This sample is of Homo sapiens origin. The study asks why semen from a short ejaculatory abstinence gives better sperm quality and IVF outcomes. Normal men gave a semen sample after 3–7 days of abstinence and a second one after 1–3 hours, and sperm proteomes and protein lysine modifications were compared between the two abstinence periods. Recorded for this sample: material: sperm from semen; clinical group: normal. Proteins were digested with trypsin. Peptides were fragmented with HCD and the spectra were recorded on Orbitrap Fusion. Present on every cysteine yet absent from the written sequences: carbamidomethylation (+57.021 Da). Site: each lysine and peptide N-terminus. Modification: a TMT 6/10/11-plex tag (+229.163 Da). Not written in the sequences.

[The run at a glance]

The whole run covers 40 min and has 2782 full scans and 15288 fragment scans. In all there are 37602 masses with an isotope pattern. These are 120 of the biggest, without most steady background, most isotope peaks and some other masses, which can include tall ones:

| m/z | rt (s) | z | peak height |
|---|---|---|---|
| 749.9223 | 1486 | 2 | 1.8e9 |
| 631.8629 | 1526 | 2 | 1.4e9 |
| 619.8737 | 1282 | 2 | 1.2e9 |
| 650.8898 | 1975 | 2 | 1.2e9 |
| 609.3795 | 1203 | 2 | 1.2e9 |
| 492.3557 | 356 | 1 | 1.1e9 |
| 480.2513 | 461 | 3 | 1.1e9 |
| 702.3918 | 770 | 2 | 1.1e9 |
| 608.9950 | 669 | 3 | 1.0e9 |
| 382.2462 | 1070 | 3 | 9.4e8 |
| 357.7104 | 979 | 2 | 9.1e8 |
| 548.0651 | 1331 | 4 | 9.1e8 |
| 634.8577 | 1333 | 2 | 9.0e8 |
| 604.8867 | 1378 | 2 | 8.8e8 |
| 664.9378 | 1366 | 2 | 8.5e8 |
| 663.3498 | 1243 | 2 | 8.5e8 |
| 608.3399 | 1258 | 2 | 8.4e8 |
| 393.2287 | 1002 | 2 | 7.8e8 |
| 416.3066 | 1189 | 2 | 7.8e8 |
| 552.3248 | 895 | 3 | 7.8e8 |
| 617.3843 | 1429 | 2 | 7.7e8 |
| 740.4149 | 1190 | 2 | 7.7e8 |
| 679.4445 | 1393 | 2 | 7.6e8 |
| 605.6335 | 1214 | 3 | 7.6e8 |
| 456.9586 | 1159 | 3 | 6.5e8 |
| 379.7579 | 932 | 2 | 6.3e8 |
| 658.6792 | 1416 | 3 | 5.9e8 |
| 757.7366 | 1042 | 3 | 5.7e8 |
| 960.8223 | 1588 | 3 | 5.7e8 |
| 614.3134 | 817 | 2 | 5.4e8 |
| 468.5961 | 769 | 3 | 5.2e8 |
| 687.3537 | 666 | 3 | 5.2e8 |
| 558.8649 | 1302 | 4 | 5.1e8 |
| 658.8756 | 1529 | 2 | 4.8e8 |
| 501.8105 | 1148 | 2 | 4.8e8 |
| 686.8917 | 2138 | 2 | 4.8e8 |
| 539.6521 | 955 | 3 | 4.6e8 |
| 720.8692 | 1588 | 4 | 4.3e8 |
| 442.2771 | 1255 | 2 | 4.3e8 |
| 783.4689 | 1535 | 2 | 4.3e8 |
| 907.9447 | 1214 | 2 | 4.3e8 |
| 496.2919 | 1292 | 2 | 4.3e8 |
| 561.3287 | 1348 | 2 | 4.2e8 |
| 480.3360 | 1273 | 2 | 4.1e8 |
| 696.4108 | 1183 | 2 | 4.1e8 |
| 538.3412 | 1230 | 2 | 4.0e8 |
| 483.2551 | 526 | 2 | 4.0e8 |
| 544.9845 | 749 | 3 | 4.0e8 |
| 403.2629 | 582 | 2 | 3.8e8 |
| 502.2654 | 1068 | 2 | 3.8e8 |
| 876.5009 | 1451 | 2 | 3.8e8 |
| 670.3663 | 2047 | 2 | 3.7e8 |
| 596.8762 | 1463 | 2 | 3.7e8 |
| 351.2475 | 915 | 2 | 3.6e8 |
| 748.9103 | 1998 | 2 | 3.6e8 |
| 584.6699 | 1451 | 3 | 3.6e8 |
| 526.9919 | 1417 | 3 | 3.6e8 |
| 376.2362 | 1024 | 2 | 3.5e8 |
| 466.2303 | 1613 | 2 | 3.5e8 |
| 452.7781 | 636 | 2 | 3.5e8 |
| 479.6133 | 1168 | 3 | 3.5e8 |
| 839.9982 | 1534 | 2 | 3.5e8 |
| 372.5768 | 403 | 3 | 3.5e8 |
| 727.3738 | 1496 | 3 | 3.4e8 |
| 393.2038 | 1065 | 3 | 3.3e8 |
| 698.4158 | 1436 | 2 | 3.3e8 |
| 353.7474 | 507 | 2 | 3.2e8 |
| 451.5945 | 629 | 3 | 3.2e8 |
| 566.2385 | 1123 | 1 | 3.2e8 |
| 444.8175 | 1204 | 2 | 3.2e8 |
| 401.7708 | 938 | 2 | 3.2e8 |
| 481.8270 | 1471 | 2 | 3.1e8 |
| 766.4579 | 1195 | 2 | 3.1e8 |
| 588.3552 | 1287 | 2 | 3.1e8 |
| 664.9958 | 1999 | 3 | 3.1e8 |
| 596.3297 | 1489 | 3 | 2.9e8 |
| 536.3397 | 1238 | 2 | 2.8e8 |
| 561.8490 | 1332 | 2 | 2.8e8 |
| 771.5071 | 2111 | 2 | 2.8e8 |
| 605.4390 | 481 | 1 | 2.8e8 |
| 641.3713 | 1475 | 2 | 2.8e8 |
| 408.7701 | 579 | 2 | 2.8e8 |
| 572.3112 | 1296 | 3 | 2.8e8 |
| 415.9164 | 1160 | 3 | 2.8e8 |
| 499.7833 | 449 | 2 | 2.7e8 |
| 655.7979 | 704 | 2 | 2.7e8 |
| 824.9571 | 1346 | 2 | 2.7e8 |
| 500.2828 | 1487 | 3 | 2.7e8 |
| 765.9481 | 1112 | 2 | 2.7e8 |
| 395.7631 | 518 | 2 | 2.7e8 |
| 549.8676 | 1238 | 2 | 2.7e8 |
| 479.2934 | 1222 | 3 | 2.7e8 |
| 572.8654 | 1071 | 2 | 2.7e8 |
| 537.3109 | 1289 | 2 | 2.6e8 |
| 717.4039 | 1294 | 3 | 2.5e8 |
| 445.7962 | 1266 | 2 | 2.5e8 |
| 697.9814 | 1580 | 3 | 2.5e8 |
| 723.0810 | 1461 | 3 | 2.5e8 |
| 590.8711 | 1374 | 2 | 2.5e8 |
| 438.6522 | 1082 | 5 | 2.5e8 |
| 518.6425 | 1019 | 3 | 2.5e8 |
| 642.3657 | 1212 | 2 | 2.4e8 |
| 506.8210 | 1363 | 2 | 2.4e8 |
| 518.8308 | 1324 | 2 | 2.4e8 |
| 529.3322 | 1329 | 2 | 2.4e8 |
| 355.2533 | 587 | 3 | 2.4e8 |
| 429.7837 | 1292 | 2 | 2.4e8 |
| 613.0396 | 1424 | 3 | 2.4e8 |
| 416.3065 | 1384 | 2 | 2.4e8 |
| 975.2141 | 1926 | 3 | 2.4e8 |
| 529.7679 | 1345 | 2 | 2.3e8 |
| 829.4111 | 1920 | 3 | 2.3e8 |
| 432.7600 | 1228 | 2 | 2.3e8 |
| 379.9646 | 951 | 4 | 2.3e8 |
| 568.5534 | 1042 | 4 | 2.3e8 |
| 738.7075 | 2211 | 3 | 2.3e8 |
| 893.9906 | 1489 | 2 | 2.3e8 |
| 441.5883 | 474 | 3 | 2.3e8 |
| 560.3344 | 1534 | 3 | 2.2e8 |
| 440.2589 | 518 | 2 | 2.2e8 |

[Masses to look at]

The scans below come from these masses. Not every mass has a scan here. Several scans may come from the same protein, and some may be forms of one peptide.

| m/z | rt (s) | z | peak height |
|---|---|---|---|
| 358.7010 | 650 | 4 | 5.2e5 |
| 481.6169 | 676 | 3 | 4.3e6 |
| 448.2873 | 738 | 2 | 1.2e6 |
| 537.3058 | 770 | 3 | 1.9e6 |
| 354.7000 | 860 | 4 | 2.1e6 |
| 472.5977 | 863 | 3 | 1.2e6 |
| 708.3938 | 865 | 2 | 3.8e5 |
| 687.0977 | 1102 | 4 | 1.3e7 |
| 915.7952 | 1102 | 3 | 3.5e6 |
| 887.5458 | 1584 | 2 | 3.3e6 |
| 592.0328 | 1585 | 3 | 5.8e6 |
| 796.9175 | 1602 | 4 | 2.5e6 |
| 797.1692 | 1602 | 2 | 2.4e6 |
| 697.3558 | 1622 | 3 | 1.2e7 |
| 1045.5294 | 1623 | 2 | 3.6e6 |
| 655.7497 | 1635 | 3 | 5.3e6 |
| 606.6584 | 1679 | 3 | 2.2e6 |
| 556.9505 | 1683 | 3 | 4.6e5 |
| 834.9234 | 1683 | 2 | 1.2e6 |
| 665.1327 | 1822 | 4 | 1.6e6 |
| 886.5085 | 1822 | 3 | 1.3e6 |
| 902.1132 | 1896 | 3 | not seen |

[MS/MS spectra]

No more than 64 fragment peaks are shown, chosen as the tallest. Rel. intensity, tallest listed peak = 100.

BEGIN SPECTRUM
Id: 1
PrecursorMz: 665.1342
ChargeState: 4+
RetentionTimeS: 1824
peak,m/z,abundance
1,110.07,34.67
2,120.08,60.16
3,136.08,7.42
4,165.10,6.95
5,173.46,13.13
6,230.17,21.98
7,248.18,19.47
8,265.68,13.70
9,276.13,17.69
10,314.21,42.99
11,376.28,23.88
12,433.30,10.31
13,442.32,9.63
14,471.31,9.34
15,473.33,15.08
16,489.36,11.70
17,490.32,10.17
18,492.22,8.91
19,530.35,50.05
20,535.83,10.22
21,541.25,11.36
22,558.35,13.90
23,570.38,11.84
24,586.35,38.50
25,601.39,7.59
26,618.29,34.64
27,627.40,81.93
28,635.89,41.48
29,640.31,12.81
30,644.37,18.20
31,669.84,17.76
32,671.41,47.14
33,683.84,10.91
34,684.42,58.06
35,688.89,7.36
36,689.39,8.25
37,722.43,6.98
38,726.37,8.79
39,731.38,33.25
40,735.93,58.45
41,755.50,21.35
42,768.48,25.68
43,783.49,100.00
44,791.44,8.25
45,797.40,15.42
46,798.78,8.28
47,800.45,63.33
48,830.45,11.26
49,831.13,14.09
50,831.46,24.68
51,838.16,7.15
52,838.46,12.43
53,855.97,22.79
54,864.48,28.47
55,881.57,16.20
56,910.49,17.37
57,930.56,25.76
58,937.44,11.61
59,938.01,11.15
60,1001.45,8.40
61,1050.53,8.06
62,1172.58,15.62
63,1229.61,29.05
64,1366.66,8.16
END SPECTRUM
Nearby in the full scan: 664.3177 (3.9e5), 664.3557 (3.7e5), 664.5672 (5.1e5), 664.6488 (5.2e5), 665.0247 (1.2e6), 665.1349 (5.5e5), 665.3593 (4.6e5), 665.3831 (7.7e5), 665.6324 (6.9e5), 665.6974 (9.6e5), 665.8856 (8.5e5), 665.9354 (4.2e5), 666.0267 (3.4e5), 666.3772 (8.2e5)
Best candidate: LVQGGVFQEEAVTEALRAPGK (near certain, 99%)
From: 5-oxoprolinase (OPLAH, O14841)
Annotated peaks: {"y1": 376.28, "y2": 433.30, "y3": 530.35, "y3++": 265.68, "y4": 601.39, "y7++": 471.31, "y8++": 535.83, "y9++": 586.35, "y10++": 635.89, "y11++": 671.41, "y12++": 735.93, "y13++": 800.45, "y14++": 864.48, "y15++": 938.01, "b2": 442.32, "b3": 570.38, "b4": 627.40, "b5": 684.42, "b6": 783.49, "b7": 930.56, "y13-H2O++": 791.44, "y14-NH3++": 855.97, "a6": 755.50, "int FQ": 276.13, "Imm-F": 120.08, "whole tag": 230.17}
Another precursor seems to contribute: GFYEALFDGHPPGK/3 at m/z 665.03, with b4 726.37, b5 797.40, b6 910.49, b8 1172.58, b9 1229.61, b10 1366.66

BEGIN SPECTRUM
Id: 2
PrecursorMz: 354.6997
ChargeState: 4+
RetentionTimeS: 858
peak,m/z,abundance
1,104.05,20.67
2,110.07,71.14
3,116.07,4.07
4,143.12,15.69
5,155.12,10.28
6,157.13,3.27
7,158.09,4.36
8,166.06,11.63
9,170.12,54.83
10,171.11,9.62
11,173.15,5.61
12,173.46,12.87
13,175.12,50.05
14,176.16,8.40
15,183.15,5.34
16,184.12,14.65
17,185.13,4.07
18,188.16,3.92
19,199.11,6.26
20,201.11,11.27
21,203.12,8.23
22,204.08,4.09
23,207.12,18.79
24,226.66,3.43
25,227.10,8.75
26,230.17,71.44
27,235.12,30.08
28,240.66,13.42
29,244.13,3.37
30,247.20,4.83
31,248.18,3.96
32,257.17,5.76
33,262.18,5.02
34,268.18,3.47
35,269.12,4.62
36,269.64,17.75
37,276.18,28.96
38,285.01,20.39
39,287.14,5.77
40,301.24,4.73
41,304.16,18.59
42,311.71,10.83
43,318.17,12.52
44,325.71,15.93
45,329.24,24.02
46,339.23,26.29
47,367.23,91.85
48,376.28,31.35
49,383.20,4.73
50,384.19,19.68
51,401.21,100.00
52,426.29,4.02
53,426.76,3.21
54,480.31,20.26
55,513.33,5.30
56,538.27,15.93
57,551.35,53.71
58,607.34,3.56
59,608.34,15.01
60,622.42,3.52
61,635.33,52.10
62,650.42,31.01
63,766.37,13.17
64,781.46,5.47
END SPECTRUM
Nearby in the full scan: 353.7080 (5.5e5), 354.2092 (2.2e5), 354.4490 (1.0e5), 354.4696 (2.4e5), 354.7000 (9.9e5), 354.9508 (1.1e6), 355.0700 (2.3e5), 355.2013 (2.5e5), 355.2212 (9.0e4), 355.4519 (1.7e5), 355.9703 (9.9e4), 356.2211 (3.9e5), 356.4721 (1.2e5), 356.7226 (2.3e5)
Best candidate: HLAVMPHPER (near certain, 99%)
From: Phosphoribosylformylglycinamidine synthase (PFAS, O15067)
Annotated peaks: {"y1": 175.12, "y2": 304.16, "y3": 401.21, "y3++": 201.11, "y4": 538.27, "y4++": 269.64, "y5": 635.33, "y5++": 318.17, "y6": 766.37, "b1": 367.23, "b1++": 184.12, "b2": 480.31, "b2++": 240.66, "b3": 551.35, "b3++": 276.18, "b4": 650.42, "b4++": 325.71, "b5": 781.46, "y1-NH3": 158.09, "y2-NH3": 287.14, "y3-H2O": 383.20, "y3-NH3": 384.19, "a1": 339.23, "a4": 622.42, "int AV-CO": 143.12, "int LA-CO": 157.13, "int AV": 171.11, "int LA": 185.13, "int PE-CO": 199.11, "int PH-CO": 207.12, "int PE": 227.10, "int PH": 235.12, "Imm-M": 104.05, "Imm-H": 110.07, "whole tag": 230.17}

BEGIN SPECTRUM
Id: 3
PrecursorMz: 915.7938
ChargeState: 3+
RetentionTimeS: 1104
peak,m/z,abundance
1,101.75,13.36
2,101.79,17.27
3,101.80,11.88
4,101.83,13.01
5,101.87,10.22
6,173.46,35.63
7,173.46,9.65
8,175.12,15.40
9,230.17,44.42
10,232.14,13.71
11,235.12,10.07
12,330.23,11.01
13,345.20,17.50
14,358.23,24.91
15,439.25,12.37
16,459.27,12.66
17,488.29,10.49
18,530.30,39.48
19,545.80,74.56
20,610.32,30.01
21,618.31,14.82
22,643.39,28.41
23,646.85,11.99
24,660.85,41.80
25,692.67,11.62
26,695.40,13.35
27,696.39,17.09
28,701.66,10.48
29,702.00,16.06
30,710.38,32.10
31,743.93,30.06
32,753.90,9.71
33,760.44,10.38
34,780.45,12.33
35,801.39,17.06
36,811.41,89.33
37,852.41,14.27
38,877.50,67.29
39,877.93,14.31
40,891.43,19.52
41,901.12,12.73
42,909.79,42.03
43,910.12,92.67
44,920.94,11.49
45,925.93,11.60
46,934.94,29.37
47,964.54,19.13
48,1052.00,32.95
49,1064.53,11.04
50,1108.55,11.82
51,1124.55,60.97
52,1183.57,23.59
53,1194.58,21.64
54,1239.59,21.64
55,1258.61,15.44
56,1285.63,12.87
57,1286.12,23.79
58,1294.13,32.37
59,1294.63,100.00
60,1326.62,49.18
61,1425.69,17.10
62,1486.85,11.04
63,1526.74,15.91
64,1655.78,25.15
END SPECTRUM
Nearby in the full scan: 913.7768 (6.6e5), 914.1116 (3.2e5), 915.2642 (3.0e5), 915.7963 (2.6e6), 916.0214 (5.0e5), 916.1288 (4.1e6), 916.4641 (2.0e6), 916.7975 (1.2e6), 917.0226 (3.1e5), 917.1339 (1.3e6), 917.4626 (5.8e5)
Best candidate: QMEKDETVSDCSPHIANIGR (near certain, 99%)
From: F-actin-capping protein subunit beta (CAPZB, P47756)
Annotated peaks: {"y1": 175.12, "y2": 232.14, "y4": 459.27, "y5": 530.30, "y6": 643.39, "y7": 780.45, "y8": 877.50, "y8++": 439.25, "y9": 964.54, "y11": 1239.59, "y12": 1326.62, "y13": 1425.69, "y14": 1526.74, "y15": 1655.78, "y17++": 1064.53, "y19++": 1194.58, "b1": 358.23, "b3": 618.31, "b4++": 488.29, "b5++": 545.80, "b6++": 610.32, "b7++": 660.85, "b8++": 710.38, "b9++": 753.90, "b10++": 811.41, "b11++": 891.43, "b12++": 934.94, "b14++": 1052.00, "b15++": 1108.55, "b12-H2O++": 925.93, "a1": 330.23, "precursor-H2O+++": 909.79, "precursor-NH3+++": 910.12, "int PH": 235.12, "whole tag": 230.17}

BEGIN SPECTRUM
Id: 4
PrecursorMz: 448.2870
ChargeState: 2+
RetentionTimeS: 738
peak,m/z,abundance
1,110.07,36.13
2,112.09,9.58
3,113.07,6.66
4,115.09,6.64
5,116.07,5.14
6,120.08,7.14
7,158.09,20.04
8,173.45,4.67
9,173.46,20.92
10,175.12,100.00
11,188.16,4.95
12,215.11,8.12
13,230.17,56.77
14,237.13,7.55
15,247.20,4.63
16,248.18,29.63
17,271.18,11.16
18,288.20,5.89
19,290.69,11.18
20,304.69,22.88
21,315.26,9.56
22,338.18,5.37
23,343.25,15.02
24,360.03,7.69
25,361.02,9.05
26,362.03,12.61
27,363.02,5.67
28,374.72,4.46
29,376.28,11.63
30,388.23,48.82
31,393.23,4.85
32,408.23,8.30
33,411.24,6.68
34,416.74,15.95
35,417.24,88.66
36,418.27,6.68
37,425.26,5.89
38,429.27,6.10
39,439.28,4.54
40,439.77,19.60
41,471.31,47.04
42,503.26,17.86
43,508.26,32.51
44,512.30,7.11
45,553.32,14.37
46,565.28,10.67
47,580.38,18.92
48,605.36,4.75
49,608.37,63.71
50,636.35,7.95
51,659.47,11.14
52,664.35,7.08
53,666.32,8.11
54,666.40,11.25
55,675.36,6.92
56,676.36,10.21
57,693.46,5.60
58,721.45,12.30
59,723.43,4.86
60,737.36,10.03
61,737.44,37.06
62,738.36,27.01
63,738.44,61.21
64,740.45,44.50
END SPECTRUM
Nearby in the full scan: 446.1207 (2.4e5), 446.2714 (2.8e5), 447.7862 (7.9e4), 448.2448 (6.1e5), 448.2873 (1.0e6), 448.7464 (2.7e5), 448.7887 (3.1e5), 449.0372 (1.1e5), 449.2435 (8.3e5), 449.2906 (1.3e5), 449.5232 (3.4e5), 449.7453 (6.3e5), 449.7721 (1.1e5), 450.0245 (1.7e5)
Best candidate: unassigned

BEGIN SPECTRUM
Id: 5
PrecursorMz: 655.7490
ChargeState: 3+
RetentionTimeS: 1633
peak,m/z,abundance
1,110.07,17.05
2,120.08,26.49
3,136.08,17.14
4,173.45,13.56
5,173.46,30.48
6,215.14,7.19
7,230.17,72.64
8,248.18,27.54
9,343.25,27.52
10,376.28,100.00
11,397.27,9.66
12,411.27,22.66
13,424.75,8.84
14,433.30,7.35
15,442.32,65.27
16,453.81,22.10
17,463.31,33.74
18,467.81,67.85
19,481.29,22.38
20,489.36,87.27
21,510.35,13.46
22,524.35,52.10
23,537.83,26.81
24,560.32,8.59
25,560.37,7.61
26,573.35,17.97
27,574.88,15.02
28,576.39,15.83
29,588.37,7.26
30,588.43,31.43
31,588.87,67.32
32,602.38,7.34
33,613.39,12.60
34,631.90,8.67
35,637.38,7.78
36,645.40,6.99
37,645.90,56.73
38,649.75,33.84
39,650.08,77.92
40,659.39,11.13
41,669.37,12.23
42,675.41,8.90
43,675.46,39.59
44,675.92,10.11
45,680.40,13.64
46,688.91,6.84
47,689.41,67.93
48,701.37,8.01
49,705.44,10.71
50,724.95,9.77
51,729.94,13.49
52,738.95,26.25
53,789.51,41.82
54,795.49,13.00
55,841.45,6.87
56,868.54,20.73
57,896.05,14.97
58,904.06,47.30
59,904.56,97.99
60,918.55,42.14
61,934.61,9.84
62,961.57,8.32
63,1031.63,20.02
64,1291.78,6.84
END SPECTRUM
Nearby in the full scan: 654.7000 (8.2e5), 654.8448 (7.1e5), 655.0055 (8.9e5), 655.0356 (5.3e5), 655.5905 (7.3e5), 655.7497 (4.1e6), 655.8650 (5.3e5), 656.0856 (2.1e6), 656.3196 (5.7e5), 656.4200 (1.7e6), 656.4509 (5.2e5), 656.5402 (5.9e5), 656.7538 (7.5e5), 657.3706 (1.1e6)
Best candidate: SKFLLENSVLK (near certain, 99%)
From: Geranylgeranyl transferase type-2 subunit alpha (RABGGTA, Q92696)
Annotated peaks: {"y1": 376.28, "y2": 489.36, "y3": 588.43, "y4": 675.46, "y5": 789.51, "y6": 918.55, "y7": 1031.63, "y9": 1291.78, "b3++": 411.27, "b4": 934.61, "b4++": 467.81, "b5++": 524.35, "b6++": 588.87, "b7++": 645.90, "b8++": 689.41, "b9++": 738.95, "b10++": 795.49, "b7-NH3++": 637.38, "b8-H2O++": 680.40, "b9-H2O++": 729.94, "precursor-H2O+++": 649.75, "precursor-NH3+++": 650.08, "Imm-F": 120.08, "whole tag": 230.17}

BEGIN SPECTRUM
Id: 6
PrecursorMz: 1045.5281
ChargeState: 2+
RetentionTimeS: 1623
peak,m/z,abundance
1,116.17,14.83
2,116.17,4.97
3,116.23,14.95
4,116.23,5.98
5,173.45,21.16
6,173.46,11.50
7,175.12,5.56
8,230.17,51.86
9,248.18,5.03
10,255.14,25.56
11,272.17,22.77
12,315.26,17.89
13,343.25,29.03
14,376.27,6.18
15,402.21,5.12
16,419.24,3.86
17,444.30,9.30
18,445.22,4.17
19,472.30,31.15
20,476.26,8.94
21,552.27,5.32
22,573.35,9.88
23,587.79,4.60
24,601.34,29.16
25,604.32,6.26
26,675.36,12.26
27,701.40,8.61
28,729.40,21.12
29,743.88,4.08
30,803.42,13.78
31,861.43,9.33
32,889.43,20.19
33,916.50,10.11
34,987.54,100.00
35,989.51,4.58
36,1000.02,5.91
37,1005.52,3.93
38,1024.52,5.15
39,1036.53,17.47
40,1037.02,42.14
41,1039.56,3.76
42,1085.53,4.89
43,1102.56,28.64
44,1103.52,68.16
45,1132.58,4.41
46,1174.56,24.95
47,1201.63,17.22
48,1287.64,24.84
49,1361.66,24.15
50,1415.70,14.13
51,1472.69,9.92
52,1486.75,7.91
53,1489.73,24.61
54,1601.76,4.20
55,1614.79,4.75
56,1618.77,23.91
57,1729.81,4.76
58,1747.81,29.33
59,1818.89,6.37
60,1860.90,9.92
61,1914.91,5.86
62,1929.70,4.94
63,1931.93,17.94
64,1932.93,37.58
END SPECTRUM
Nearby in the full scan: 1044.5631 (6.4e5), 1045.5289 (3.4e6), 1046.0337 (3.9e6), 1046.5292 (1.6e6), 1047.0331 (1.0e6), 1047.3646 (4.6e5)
Best candidate: LEEQCVDALQAQGFPR (near certain, 99%)
From: 5-oxoprolinase (OPLAH, O14841)
Annotated peaks: {"y1": 175.12, "y2": 272.17, "y3": 419.24, "y4": 476.26, "y5": 604.32, "y6": 675.36, "y7": 803.42, "y8": 916.50, "y9": 987.54, "y10": 1102.56, "y11": 1201.63, "y12": 1361.66, "y13": 1489.73, "y14": 1618.77, "y15": 1747.81, "b1": 343.25, "b2": 472.30, "b3": 601.34, "b4": 729.40, "b5": 889.43, "b7": 1103.52, "b8": 1174.56, "b9": 1287.64, "b10": 1415.70, "b11": 1486.75, "b12": 1614.79, "b14": 1818.89, "y2-NH3": 255.14, "y3-NH3": 402.21, "y13-NH3": 1472.69, "y15-H2O": 1729.81, "a1": 315.26, "a2": 444.30, "a3": 573.35, "a4": 701.40, "a5": 861.43, "precursor-H2O++": 1036.53, "precursor-NH3++": 1037.02, "whole tag": 230.17}

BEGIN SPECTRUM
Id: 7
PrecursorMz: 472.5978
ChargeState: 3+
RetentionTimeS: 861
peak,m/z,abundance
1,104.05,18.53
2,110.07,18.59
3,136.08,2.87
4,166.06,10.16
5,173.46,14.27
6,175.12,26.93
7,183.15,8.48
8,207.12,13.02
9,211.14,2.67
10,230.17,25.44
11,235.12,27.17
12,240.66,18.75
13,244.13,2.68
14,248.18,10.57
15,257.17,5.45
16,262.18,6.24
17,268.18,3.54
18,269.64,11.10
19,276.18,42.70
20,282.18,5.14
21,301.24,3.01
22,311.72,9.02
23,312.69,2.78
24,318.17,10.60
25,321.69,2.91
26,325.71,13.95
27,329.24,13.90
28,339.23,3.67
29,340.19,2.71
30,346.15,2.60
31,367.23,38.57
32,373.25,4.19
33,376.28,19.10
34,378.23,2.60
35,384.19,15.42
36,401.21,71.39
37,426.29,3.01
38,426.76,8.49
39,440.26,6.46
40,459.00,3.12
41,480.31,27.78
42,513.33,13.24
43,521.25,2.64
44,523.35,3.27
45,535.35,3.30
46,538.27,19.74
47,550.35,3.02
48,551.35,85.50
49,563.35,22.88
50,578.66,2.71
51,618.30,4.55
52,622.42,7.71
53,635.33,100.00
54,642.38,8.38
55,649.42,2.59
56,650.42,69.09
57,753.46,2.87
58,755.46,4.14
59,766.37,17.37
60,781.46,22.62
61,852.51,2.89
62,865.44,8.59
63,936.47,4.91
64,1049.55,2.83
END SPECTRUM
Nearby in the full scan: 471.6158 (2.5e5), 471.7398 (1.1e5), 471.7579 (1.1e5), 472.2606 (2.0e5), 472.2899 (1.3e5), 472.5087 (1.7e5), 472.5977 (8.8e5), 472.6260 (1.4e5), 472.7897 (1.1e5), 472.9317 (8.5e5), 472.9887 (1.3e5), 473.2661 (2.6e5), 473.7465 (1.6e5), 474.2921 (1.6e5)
The same neutral mass as scan 2, at another charge and at about the same time. Shared peaks include that scan's b5, y1, y3, y4, y4++, y5, y5++ and y6.
Best candidate: HLAVMPHPER (near certain, 99%)
From: Phosphoribosylformylglycinamidine synthase (PFAS, O15067)
Annotated peaks: {"y1": 175.12, "y3": 401.21, "y4": 538.27, "y4++": 269.64, "y5": 635.33, "y5++": 318.17, "y6": 766.37, "y7": 865.44, "y8": 936.47, "y9": 1049.55, "b1": 367.23, "b2": 480.31, "b2++": 240.66, "b3": 551.35, "b3++": 276.18, "b4": 650.42, "b4++": 325.71, "b5": 781.46, "y3-NH3": 384.19, "y4-NH3": 521.25, "y5-NH3": 618.30, "a1": 339.23, "a3": 523.35, "a4": 622.42, "a5": 753.46, "int PH-CO": 207.12, "int PH": 235.12, "Imm-M": 104.05, "Imm-H": 110.07, "whole tag": 230.17}

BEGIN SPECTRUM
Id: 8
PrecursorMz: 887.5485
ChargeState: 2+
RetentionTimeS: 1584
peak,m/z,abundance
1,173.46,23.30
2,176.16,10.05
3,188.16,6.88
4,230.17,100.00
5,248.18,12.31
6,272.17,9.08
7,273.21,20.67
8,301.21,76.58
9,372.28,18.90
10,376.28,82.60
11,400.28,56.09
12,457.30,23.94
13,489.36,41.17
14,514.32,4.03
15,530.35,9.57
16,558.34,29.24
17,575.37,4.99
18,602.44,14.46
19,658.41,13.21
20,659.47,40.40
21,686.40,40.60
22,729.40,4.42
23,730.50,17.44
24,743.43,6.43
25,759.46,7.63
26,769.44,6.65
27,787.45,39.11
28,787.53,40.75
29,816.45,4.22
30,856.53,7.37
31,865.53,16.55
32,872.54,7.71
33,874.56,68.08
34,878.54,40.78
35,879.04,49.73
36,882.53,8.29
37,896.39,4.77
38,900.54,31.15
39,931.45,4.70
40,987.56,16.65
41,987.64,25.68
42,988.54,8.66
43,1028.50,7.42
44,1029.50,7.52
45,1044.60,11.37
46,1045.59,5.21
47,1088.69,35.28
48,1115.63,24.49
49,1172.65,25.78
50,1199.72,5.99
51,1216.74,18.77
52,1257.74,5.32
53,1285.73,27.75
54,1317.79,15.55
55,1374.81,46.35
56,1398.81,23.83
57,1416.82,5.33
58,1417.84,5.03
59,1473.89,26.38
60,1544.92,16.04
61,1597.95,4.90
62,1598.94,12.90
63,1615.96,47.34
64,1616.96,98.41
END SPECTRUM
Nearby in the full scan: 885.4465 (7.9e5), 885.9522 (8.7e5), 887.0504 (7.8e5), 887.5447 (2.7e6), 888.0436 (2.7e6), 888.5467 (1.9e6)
Best candidate: AVGTQTLSGAGLLK (near certain, 99%)
From: Sorting nexin-1 (SNX1, Q13596)
Annotated peaks: {"y1": 376.28, "y2": 489.36, "y3": 602.44, "y4": 659.47, "y5": 730.50, "y6": 787.53, "y7": 874.56, "y8": 987.64, "y9": 1088.69, "y10": 1216.74, "y11": 1317.79, "y12": 1374.81, "y13": 1473.89, "b1": 301.21, "b2": 400.28, "b3": 457.30, "b4": 558.34, "b5": 686.40, "b6": 787.45, "b7": 900.54, "b8": 987.56, "b9": 1044.60, "b10": 1115.63, "b11": 1172.65, "b12": 1285.73, "b13": 1398.81, "y10-NH3": 1199.72, "b6-H2O": 769.44, "b7-H2O": 882.53, "a1": 273.21, "a2": 372.28, "a4": 530.35, "a5": 658.41, "a6": 759.46, "a7": 872.54, "a12": 1257.74, "precursor-H2O++": 878.54, "whole tag": 230.17, "precursor-H2O++ iso1": 879.04}

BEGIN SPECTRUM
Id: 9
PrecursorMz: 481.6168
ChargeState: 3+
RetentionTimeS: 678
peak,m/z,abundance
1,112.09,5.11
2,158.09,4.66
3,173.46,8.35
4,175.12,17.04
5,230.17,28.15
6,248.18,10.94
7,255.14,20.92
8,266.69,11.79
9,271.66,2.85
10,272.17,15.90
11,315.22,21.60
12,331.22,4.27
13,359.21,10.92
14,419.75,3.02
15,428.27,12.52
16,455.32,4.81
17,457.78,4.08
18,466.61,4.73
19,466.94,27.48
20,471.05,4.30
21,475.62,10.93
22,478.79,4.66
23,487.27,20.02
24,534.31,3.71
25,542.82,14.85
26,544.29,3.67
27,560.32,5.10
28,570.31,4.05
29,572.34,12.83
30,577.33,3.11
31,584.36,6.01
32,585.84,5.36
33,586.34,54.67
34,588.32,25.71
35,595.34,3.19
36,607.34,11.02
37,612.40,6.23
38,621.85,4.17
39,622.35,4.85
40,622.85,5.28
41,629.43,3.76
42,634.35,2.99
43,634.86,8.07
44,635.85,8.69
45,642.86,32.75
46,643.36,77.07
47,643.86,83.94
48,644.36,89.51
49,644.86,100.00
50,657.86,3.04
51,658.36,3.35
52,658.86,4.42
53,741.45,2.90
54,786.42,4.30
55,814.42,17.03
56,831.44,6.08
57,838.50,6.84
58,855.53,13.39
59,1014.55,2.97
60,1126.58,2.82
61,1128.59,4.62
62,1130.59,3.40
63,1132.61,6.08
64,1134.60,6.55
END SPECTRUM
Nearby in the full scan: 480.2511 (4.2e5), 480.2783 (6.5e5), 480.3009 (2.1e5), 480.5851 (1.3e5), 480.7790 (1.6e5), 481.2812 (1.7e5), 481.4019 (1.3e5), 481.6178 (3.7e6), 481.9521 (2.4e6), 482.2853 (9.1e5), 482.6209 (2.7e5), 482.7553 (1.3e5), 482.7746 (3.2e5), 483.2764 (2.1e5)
Best candidate: EQTPEKPR (near certain, 99%)
From: Isoform 2 of DnaJ homolog subfamily A member 4 (DNAJA4, Q8WW22-2)
Annotated peaks: {"y1": 175.12, "y2": 272.17, "y3": 629.43, "y3++": 315.22, "y5": 855.53, "y5++": 428.27, "y6++": 478.79, "y7++": 542.82, "b1": 359.21, "b2": 487.27, "b3": 588.32, "b5": 814.42, "b6++": 586.34, "b7++": 634.86, "y1-NH3": 158.09, "y2-NH3": 255.14, "y3-NH3": 612.40, "y4-NH3": 741.45, "y5-NH3": 838.50, "y5-NH3++": 419.75, "y7-NH3++": 534.31, "b3-H2O": 570.31, "b6-H2O++": 577.33, "a1": 331.22, "a3": 560.32, "a5": 786.42, "precursor-H2O+++": 475.62, "int PEK": 584.36, "Imm-R-NH3": 112.09, "whole tag": 230.17}

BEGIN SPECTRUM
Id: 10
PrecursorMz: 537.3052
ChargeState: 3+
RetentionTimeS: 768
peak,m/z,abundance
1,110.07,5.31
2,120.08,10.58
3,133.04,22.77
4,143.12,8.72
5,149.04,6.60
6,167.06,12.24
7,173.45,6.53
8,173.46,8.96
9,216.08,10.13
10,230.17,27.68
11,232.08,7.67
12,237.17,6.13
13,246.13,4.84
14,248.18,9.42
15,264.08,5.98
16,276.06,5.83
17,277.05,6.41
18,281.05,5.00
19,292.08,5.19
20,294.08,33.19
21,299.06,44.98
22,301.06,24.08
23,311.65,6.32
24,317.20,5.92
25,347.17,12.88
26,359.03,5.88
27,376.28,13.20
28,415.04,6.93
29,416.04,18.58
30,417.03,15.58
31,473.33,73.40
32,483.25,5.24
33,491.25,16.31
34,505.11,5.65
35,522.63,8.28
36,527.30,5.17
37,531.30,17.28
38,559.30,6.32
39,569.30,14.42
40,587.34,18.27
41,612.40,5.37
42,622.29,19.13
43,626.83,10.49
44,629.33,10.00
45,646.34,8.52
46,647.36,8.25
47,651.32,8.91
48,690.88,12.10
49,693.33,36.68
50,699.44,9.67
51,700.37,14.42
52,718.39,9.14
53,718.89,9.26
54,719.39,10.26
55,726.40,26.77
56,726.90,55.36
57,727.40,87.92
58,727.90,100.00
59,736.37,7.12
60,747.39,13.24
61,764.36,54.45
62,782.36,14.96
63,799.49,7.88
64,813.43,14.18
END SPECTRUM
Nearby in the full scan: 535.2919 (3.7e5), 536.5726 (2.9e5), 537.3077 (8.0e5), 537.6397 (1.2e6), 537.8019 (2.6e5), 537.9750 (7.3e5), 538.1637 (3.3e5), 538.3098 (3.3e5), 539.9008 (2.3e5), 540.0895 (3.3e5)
Best candidate: SNQSTFSRPK (near certain, 99%)
From: Serine/threonine-protein kinase 31 (STK31, Q9BXU1)
Annotated peaks: {"y1": 376.28, "y2": 473.33, "y2++": 237.17, "y9++": 647.36, "b1": 317.20, "b3": 559.30, "b4": 646.34, "b5": 747.39, "b8++": 569.30, "y3-NH3": 612.40, "y4-NH3": 699.44, "a5": 719.39, "precursor-H2O+++": 531.30, "Imm-F": 120.08, "whole tag": 230.17}

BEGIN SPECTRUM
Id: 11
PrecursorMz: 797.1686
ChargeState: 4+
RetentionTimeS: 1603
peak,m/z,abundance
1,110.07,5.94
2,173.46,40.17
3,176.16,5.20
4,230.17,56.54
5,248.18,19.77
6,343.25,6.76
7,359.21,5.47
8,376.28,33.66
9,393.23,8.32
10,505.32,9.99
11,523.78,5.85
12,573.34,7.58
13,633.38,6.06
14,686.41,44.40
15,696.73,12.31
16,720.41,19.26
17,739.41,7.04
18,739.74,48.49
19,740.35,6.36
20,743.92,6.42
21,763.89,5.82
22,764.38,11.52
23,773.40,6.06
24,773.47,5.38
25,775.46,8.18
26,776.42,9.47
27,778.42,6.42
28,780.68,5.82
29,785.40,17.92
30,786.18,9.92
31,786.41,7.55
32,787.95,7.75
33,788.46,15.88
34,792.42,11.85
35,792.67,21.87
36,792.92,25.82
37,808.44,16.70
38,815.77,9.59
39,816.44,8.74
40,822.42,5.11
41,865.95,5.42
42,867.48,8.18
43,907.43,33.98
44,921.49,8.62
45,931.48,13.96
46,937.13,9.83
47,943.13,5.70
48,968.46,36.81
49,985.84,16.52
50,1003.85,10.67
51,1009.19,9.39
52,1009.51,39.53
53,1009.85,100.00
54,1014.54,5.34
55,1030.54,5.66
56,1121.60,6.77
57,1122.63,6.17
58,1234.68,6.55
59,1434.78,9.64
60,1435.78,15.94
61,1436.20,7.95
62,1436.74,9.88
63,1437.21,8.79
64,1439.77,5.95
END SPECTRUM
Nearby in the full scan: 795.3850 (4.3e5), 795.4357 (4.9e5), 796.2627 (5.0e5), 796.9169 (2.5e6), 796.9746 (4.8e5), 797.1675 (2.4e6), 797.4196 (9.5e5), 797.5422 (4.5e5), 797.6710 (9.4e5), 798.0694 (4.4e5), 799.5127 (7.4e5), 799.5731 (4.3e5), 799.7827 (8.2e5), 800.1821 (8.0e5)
Best candidate: YSMELDEKDEDKFFSQEK isolated at M+1 (near certain, 99%)
From: Protein FAM47A (FAM47A, Q5JRC9)
Annotated peaks: {"y1": 376.28, "y2": 505.32, "y3": 633.38, "y4": 720.41, "y5": 867.48, "y6": 1014.54, "y7++": 686.41, "y8++": 743.92, "y9++": 808.44, "y10++": 865.95, "y11+++": 696.73, "y12+++": 739.74, "y14+++": 815.77, "y17+++": 931.48, "b1": 393.23, "b4": 740.35, "b6": 968.46, "b9++": 785.40, "b11++": 907.43, "b13+++": 773.40, "b14+++": 822.42, "b17+++": 937.13, "b8-H2O": 1436.74, "precursor-H2O++++": 792.42, "precursor-NH3++++": 792.67, "whole tag": 230.17, "precursor-NH3++++ iso1": 792.92}

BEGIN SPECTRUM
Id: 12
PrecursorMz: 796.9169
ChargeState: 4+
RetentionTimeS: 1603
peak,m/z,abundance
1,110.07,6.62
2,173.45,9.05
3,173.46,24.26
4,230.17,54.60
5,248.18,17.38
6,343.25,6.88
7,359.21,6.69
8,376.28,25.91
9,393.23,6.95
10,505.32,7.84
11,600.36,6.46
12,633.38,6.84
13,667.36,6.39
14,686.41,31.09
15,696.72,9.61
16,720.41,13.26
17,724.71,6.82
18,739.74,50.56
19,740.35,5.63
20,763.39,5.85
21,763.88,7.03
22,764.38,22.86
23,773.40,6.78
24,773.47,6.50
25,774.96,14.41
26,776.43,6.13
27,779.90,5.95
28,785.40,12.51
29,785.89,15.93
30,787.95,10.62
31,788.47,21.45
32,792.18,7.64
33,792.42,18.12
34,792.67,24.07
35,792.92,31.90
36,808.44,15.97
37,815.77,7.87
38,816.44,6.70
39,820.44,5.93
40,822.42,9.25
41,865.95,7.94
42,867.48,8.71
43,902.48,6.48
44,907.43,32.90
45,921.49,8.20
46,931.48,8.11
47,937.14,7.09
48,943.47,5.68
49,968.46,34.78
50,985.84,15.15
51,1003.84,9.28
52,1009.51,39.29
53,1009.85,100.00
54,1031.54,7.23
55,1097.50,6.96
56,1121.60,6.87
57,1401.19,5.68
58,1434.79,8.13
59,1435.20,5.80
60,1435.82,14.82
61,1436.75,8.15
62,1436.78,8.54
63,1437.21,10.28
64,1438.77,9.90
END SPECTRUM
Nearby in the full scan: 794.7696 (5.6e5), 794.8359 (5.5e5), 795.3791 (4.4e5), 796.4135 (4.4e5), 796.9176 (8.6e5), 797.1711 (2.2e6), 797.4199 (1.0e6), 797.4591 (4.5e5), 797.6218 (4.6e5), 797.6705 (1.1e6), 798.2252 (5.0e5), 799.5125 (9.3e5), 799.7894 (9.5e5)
Best candidate: YSMELDEKDEDKFFSQEK (near certain, 99%)
From: Protein FAM47A (FAM47A, Q5JRC9)
Annotated peaks: {"y1": 376.28, "y2": 505.32, "y3": 633.38, "y4": 720.41, "y5": 867.48, "y7++": 686.41, "y9++": 808.44, "y10++": 865.95, "y11+++": 696.72, "y12+++": 739.74, "y14+++": 815.77, "y16+++": 902.48, "y17+++": 931.48, "b1": 393.23, "b4": 740.35, "b6": 968.46, "b7": 1097.50, "b9++": 785.40, "b11++": 907.43, "b13+++": 773.40, "b14+++": 822.42, "b17+++": 937.14, "b8-H2O": 1436.75, "precursor-H2O++++": 792.42, "precursor-NH3++++": 792.67, "whole tag": 230.17, "b9++ iso1": 785.89, "precursor-NH3++++ iso1": 792.92}

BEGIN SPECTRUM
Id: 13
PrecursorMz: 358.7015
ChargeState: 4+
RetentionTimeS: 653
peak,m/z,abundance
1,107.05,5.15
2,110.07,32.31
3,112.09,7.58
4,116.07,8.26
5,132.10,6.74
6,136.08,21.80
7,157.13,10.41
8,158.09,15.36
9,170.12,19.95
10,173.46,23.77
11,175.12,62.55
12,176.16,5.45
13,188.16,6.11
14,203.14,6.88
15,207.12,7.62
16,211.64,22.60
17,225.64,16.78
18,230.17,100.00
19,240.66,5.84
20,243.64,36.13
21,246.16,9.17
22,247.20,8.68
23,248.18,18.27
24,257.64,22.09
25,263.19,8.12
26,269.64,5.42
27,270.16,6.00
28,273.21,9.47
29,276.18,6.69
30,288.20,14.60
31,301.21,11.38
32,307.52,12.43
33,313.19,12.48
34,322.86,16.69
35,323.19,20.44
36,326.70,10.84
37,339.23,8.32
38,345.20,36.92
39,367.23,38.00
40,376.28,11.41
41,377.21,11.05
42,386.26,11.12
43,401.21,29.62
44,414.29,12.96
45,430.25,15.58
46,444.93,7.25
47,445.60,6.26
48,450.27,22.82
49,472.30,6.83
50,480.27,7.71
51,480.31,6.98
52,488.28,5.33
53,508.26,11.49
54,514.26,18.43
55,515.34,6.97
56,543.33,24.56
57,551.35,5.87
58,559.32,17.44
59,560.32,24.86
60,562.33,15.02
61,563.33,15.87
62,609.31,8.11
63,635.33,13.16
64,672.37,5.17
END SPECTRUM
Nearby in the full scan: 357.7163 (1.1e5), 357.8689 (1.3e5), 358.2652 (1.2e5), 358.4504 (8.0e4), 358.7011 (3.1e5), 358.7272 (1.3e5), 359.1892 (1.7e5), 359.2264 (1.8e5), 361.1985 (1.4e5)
Against scan 7, the neutral mass is about 16.01 Da heavier. Shared peaks include that scan's b2, b2++, b3, b3++, y1, y3, y4++ and y5.
Best candidate: HLAVM[Oxidation]PHPER (very likely, 90%)
From: Phosphoribosylformylglycinamidine synthase (PFAS, O15067)
Annotated peaks: {"y1": 175.12, "y3": 401.21, "y4++": 269.64, "y5": 635.33, "b1": 367.23, "b2": 480.31, "b2++": 240.66, "b3": 551.35, "b3++": 276.18, "y1-NH3": 158.09, "a1": 339.23, "Imm-H": 110.07, "Imm-R-NH3": 112.09, "whole tag": 230.17}

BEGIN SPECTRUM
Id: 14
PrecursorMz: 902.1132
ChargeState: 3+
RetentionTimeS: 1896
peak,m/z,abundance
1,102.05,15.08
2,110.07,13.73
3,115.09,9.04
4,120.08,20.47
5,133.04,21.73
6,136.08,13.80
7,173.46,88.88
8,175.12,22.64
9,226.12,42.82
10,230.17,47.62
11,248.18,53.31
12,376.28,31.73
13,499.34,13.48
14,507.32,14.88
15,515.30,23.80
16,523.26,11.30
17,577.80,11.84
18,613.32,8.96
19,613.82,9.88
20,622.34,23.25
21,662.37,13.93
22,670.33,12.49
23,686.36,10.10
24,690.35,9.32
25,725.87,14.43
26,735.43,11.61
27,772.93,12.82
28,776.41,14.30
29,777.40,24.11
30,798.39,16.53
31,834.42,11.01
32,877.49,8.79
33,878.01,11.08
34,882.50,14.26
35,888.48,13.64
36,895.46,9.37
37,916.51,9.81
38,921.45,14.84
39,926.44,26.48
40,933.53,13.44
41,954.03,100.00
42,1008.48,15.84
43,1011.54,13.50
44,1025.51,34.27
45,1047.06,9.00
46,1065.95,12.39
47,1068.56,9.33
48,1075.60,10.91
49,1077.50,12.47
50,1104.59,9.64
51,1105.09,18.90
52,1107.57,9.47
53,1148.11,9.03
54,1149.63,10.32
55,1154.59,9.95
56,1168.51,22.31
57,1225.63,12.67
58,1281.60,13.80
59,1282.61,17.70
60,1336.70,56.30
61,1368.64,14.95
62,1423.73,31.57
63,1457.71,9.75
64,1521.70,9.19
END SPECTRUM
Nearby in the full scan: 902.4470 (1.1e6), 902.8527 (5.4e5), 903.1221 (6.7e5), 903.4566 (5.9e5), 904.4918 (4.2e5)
Best candidate: DAVFDGSSCISPTIVQQFGYQR (near certain, 99%)
From: RAF proto-oncogene serine/threonine-protein kinase (RAF1, P04049)
Annotated peaks: {"y1": 175.12, "y4": 523.26, "y5": 670.33, "y6": 798.39, "y7": 926.44, "y8": 1025.51, "y11": 1336.70, "y12": 1423.73, "b3": 515.30, "b4": 662.37, "b5": 777.40, "b6": 834.42, "b7": 921.45, "b8": 1008.48, "b9": 1168.51, "b10": 1281.60, "b11": 1368.64, "Imm-F": 120.08, "Imm-C(cam)": 133.04, "Imm-Y": 136.08, "whole tag": 230.17, "b10 iso1": 1282.61}

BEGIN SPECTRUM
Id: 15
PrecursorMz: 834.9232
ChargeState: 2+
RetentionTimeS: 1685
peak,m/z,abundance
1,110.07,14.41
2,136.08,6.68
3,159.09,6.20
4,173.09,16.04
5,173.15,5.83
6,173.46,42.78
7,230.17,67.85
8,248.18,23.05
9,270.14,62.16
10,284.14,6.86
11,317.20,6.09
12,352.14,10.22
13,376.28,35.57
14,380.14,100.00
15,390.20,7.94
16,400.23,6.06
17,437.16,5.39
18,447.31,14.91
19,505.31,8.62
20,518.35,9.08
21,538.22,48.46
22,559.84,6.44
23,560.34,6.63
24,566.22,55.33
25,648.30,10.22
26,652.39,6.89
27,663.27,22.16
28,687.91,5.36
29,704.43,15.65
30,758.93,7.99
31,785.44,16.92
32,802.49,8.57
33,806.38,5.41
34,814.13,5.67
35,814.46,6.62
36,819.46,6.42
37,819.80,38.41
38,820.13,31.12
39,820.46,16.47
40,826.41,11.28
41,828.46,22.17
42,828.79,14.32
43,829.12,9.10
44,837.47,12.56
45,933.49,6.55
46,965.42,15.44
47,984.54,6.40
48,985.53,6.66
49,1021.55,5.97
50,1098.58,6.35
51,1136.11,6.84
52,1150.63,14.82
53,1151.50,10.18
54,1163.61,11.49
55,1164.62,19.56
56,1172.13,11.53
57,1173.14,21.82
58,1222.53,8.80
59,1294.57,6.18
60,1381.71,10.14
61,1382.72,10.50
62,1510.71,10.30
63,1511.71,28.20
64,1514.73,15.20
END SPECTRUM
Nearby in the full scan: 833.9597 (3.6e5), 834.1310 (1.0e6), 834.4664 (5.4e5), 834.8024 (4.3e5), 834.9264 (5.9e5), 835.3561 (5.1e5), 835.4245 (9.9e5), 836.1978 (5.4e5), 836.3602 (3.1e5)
Best candidate: CSGNWMWAAK (very likely, 90%)
From: Phosphoribosylformylglycinamidine synthase (PFAS, O15067)
Annotated peaks: {"y1": 376.28, "y2": 447.31, "y3": 518.35, "y4": 704.43, "y6": 1021.55, "b1": 390.20, "b4": 648.30, "b6": 965.42, "b7": 1151.50, "b8": 1222.53, "precursor-NH3++": 826.41, "Imm-W": 159.09, "whole tag": 230.17}

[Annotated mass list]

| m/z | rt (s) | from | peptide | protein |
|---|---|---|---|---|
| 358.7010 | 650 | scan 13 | HLAVM[Oxidation]PHPER | PFAS |
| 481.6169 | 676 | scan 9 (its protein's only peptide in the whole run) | EQTPEKPR | DNAJA4 (rests on one peptide) |
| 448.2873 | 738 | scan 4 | unknown | - |
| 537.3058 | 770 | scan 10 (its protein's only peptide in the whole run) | SNQSTFSRPK | STK31 (rests on one peptide) |
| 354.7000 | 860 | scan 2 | HLAVMPHPER | PFAS |
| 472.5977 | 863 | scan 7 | HLAVMPHPER | PFAS |
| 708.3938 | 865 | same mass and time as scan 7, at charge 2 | HLAVMPHPER | PFAS |
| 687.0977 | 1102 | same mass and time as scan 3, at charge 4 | QMEKDETVSDCSPHIANIGR | CAPZB |
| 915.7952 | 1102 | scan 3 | QMEKDETVSDCSPHIANIGR | CAPZB |
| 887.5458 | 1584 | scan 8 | AVGTQTLSGAGLLK | SNX1 |
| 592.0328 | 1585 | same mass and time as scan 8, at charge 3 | AVGTQTLSGAGLLK | SNX1 |
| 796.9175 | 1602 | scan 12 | YSMELDEKDEDKFFSQEK | FAM47A |
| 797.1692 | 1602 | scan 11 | YSMELDEKDEDKFFSQEK isolated at M+1 | FAM47A |
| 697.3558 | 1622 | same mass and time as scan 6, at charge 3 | LEEQCVDALQAQGFPR | OPLAH |
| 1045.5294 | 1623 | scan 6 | LEEQCVDALQAQGFPR | OPLAH |
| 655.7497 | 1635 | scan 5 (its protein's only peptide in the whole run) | SKFLLENSVLK | RABGGTA (rests on one peptide) |
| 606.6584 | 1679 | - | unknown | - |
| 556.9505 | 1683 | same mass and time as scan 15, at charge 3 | CSGNWMWAAK | PFAS |
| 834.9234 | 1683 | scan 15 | CSGNWMWAAK | PFAS |
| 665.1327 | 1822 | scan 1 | LVQGGVFQEEAVTEALRAPGK | OPLAH |
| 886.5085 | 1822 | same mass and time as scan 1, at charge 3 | LVQGGVFQEEAVTEALRAPGK | OPLAH |
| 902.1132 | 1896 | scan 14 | DAVFDGSSCISPTIVQQFGYQR | RAF1 |

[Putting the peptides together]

- Scans 1 and 6: 2 peptides of 5-oxoprolinase (OPLAH, O14841). These scans cover residues 554-569 and 886-906 of its 1288 residues.
- Scans 2, 7, 13 and 15: 2 peptides of Phosphoribosylformylglycinamidine synthase (PFAS, O15067). These scans cover residues 764-773 and 1291-1300 of its 1338 residues.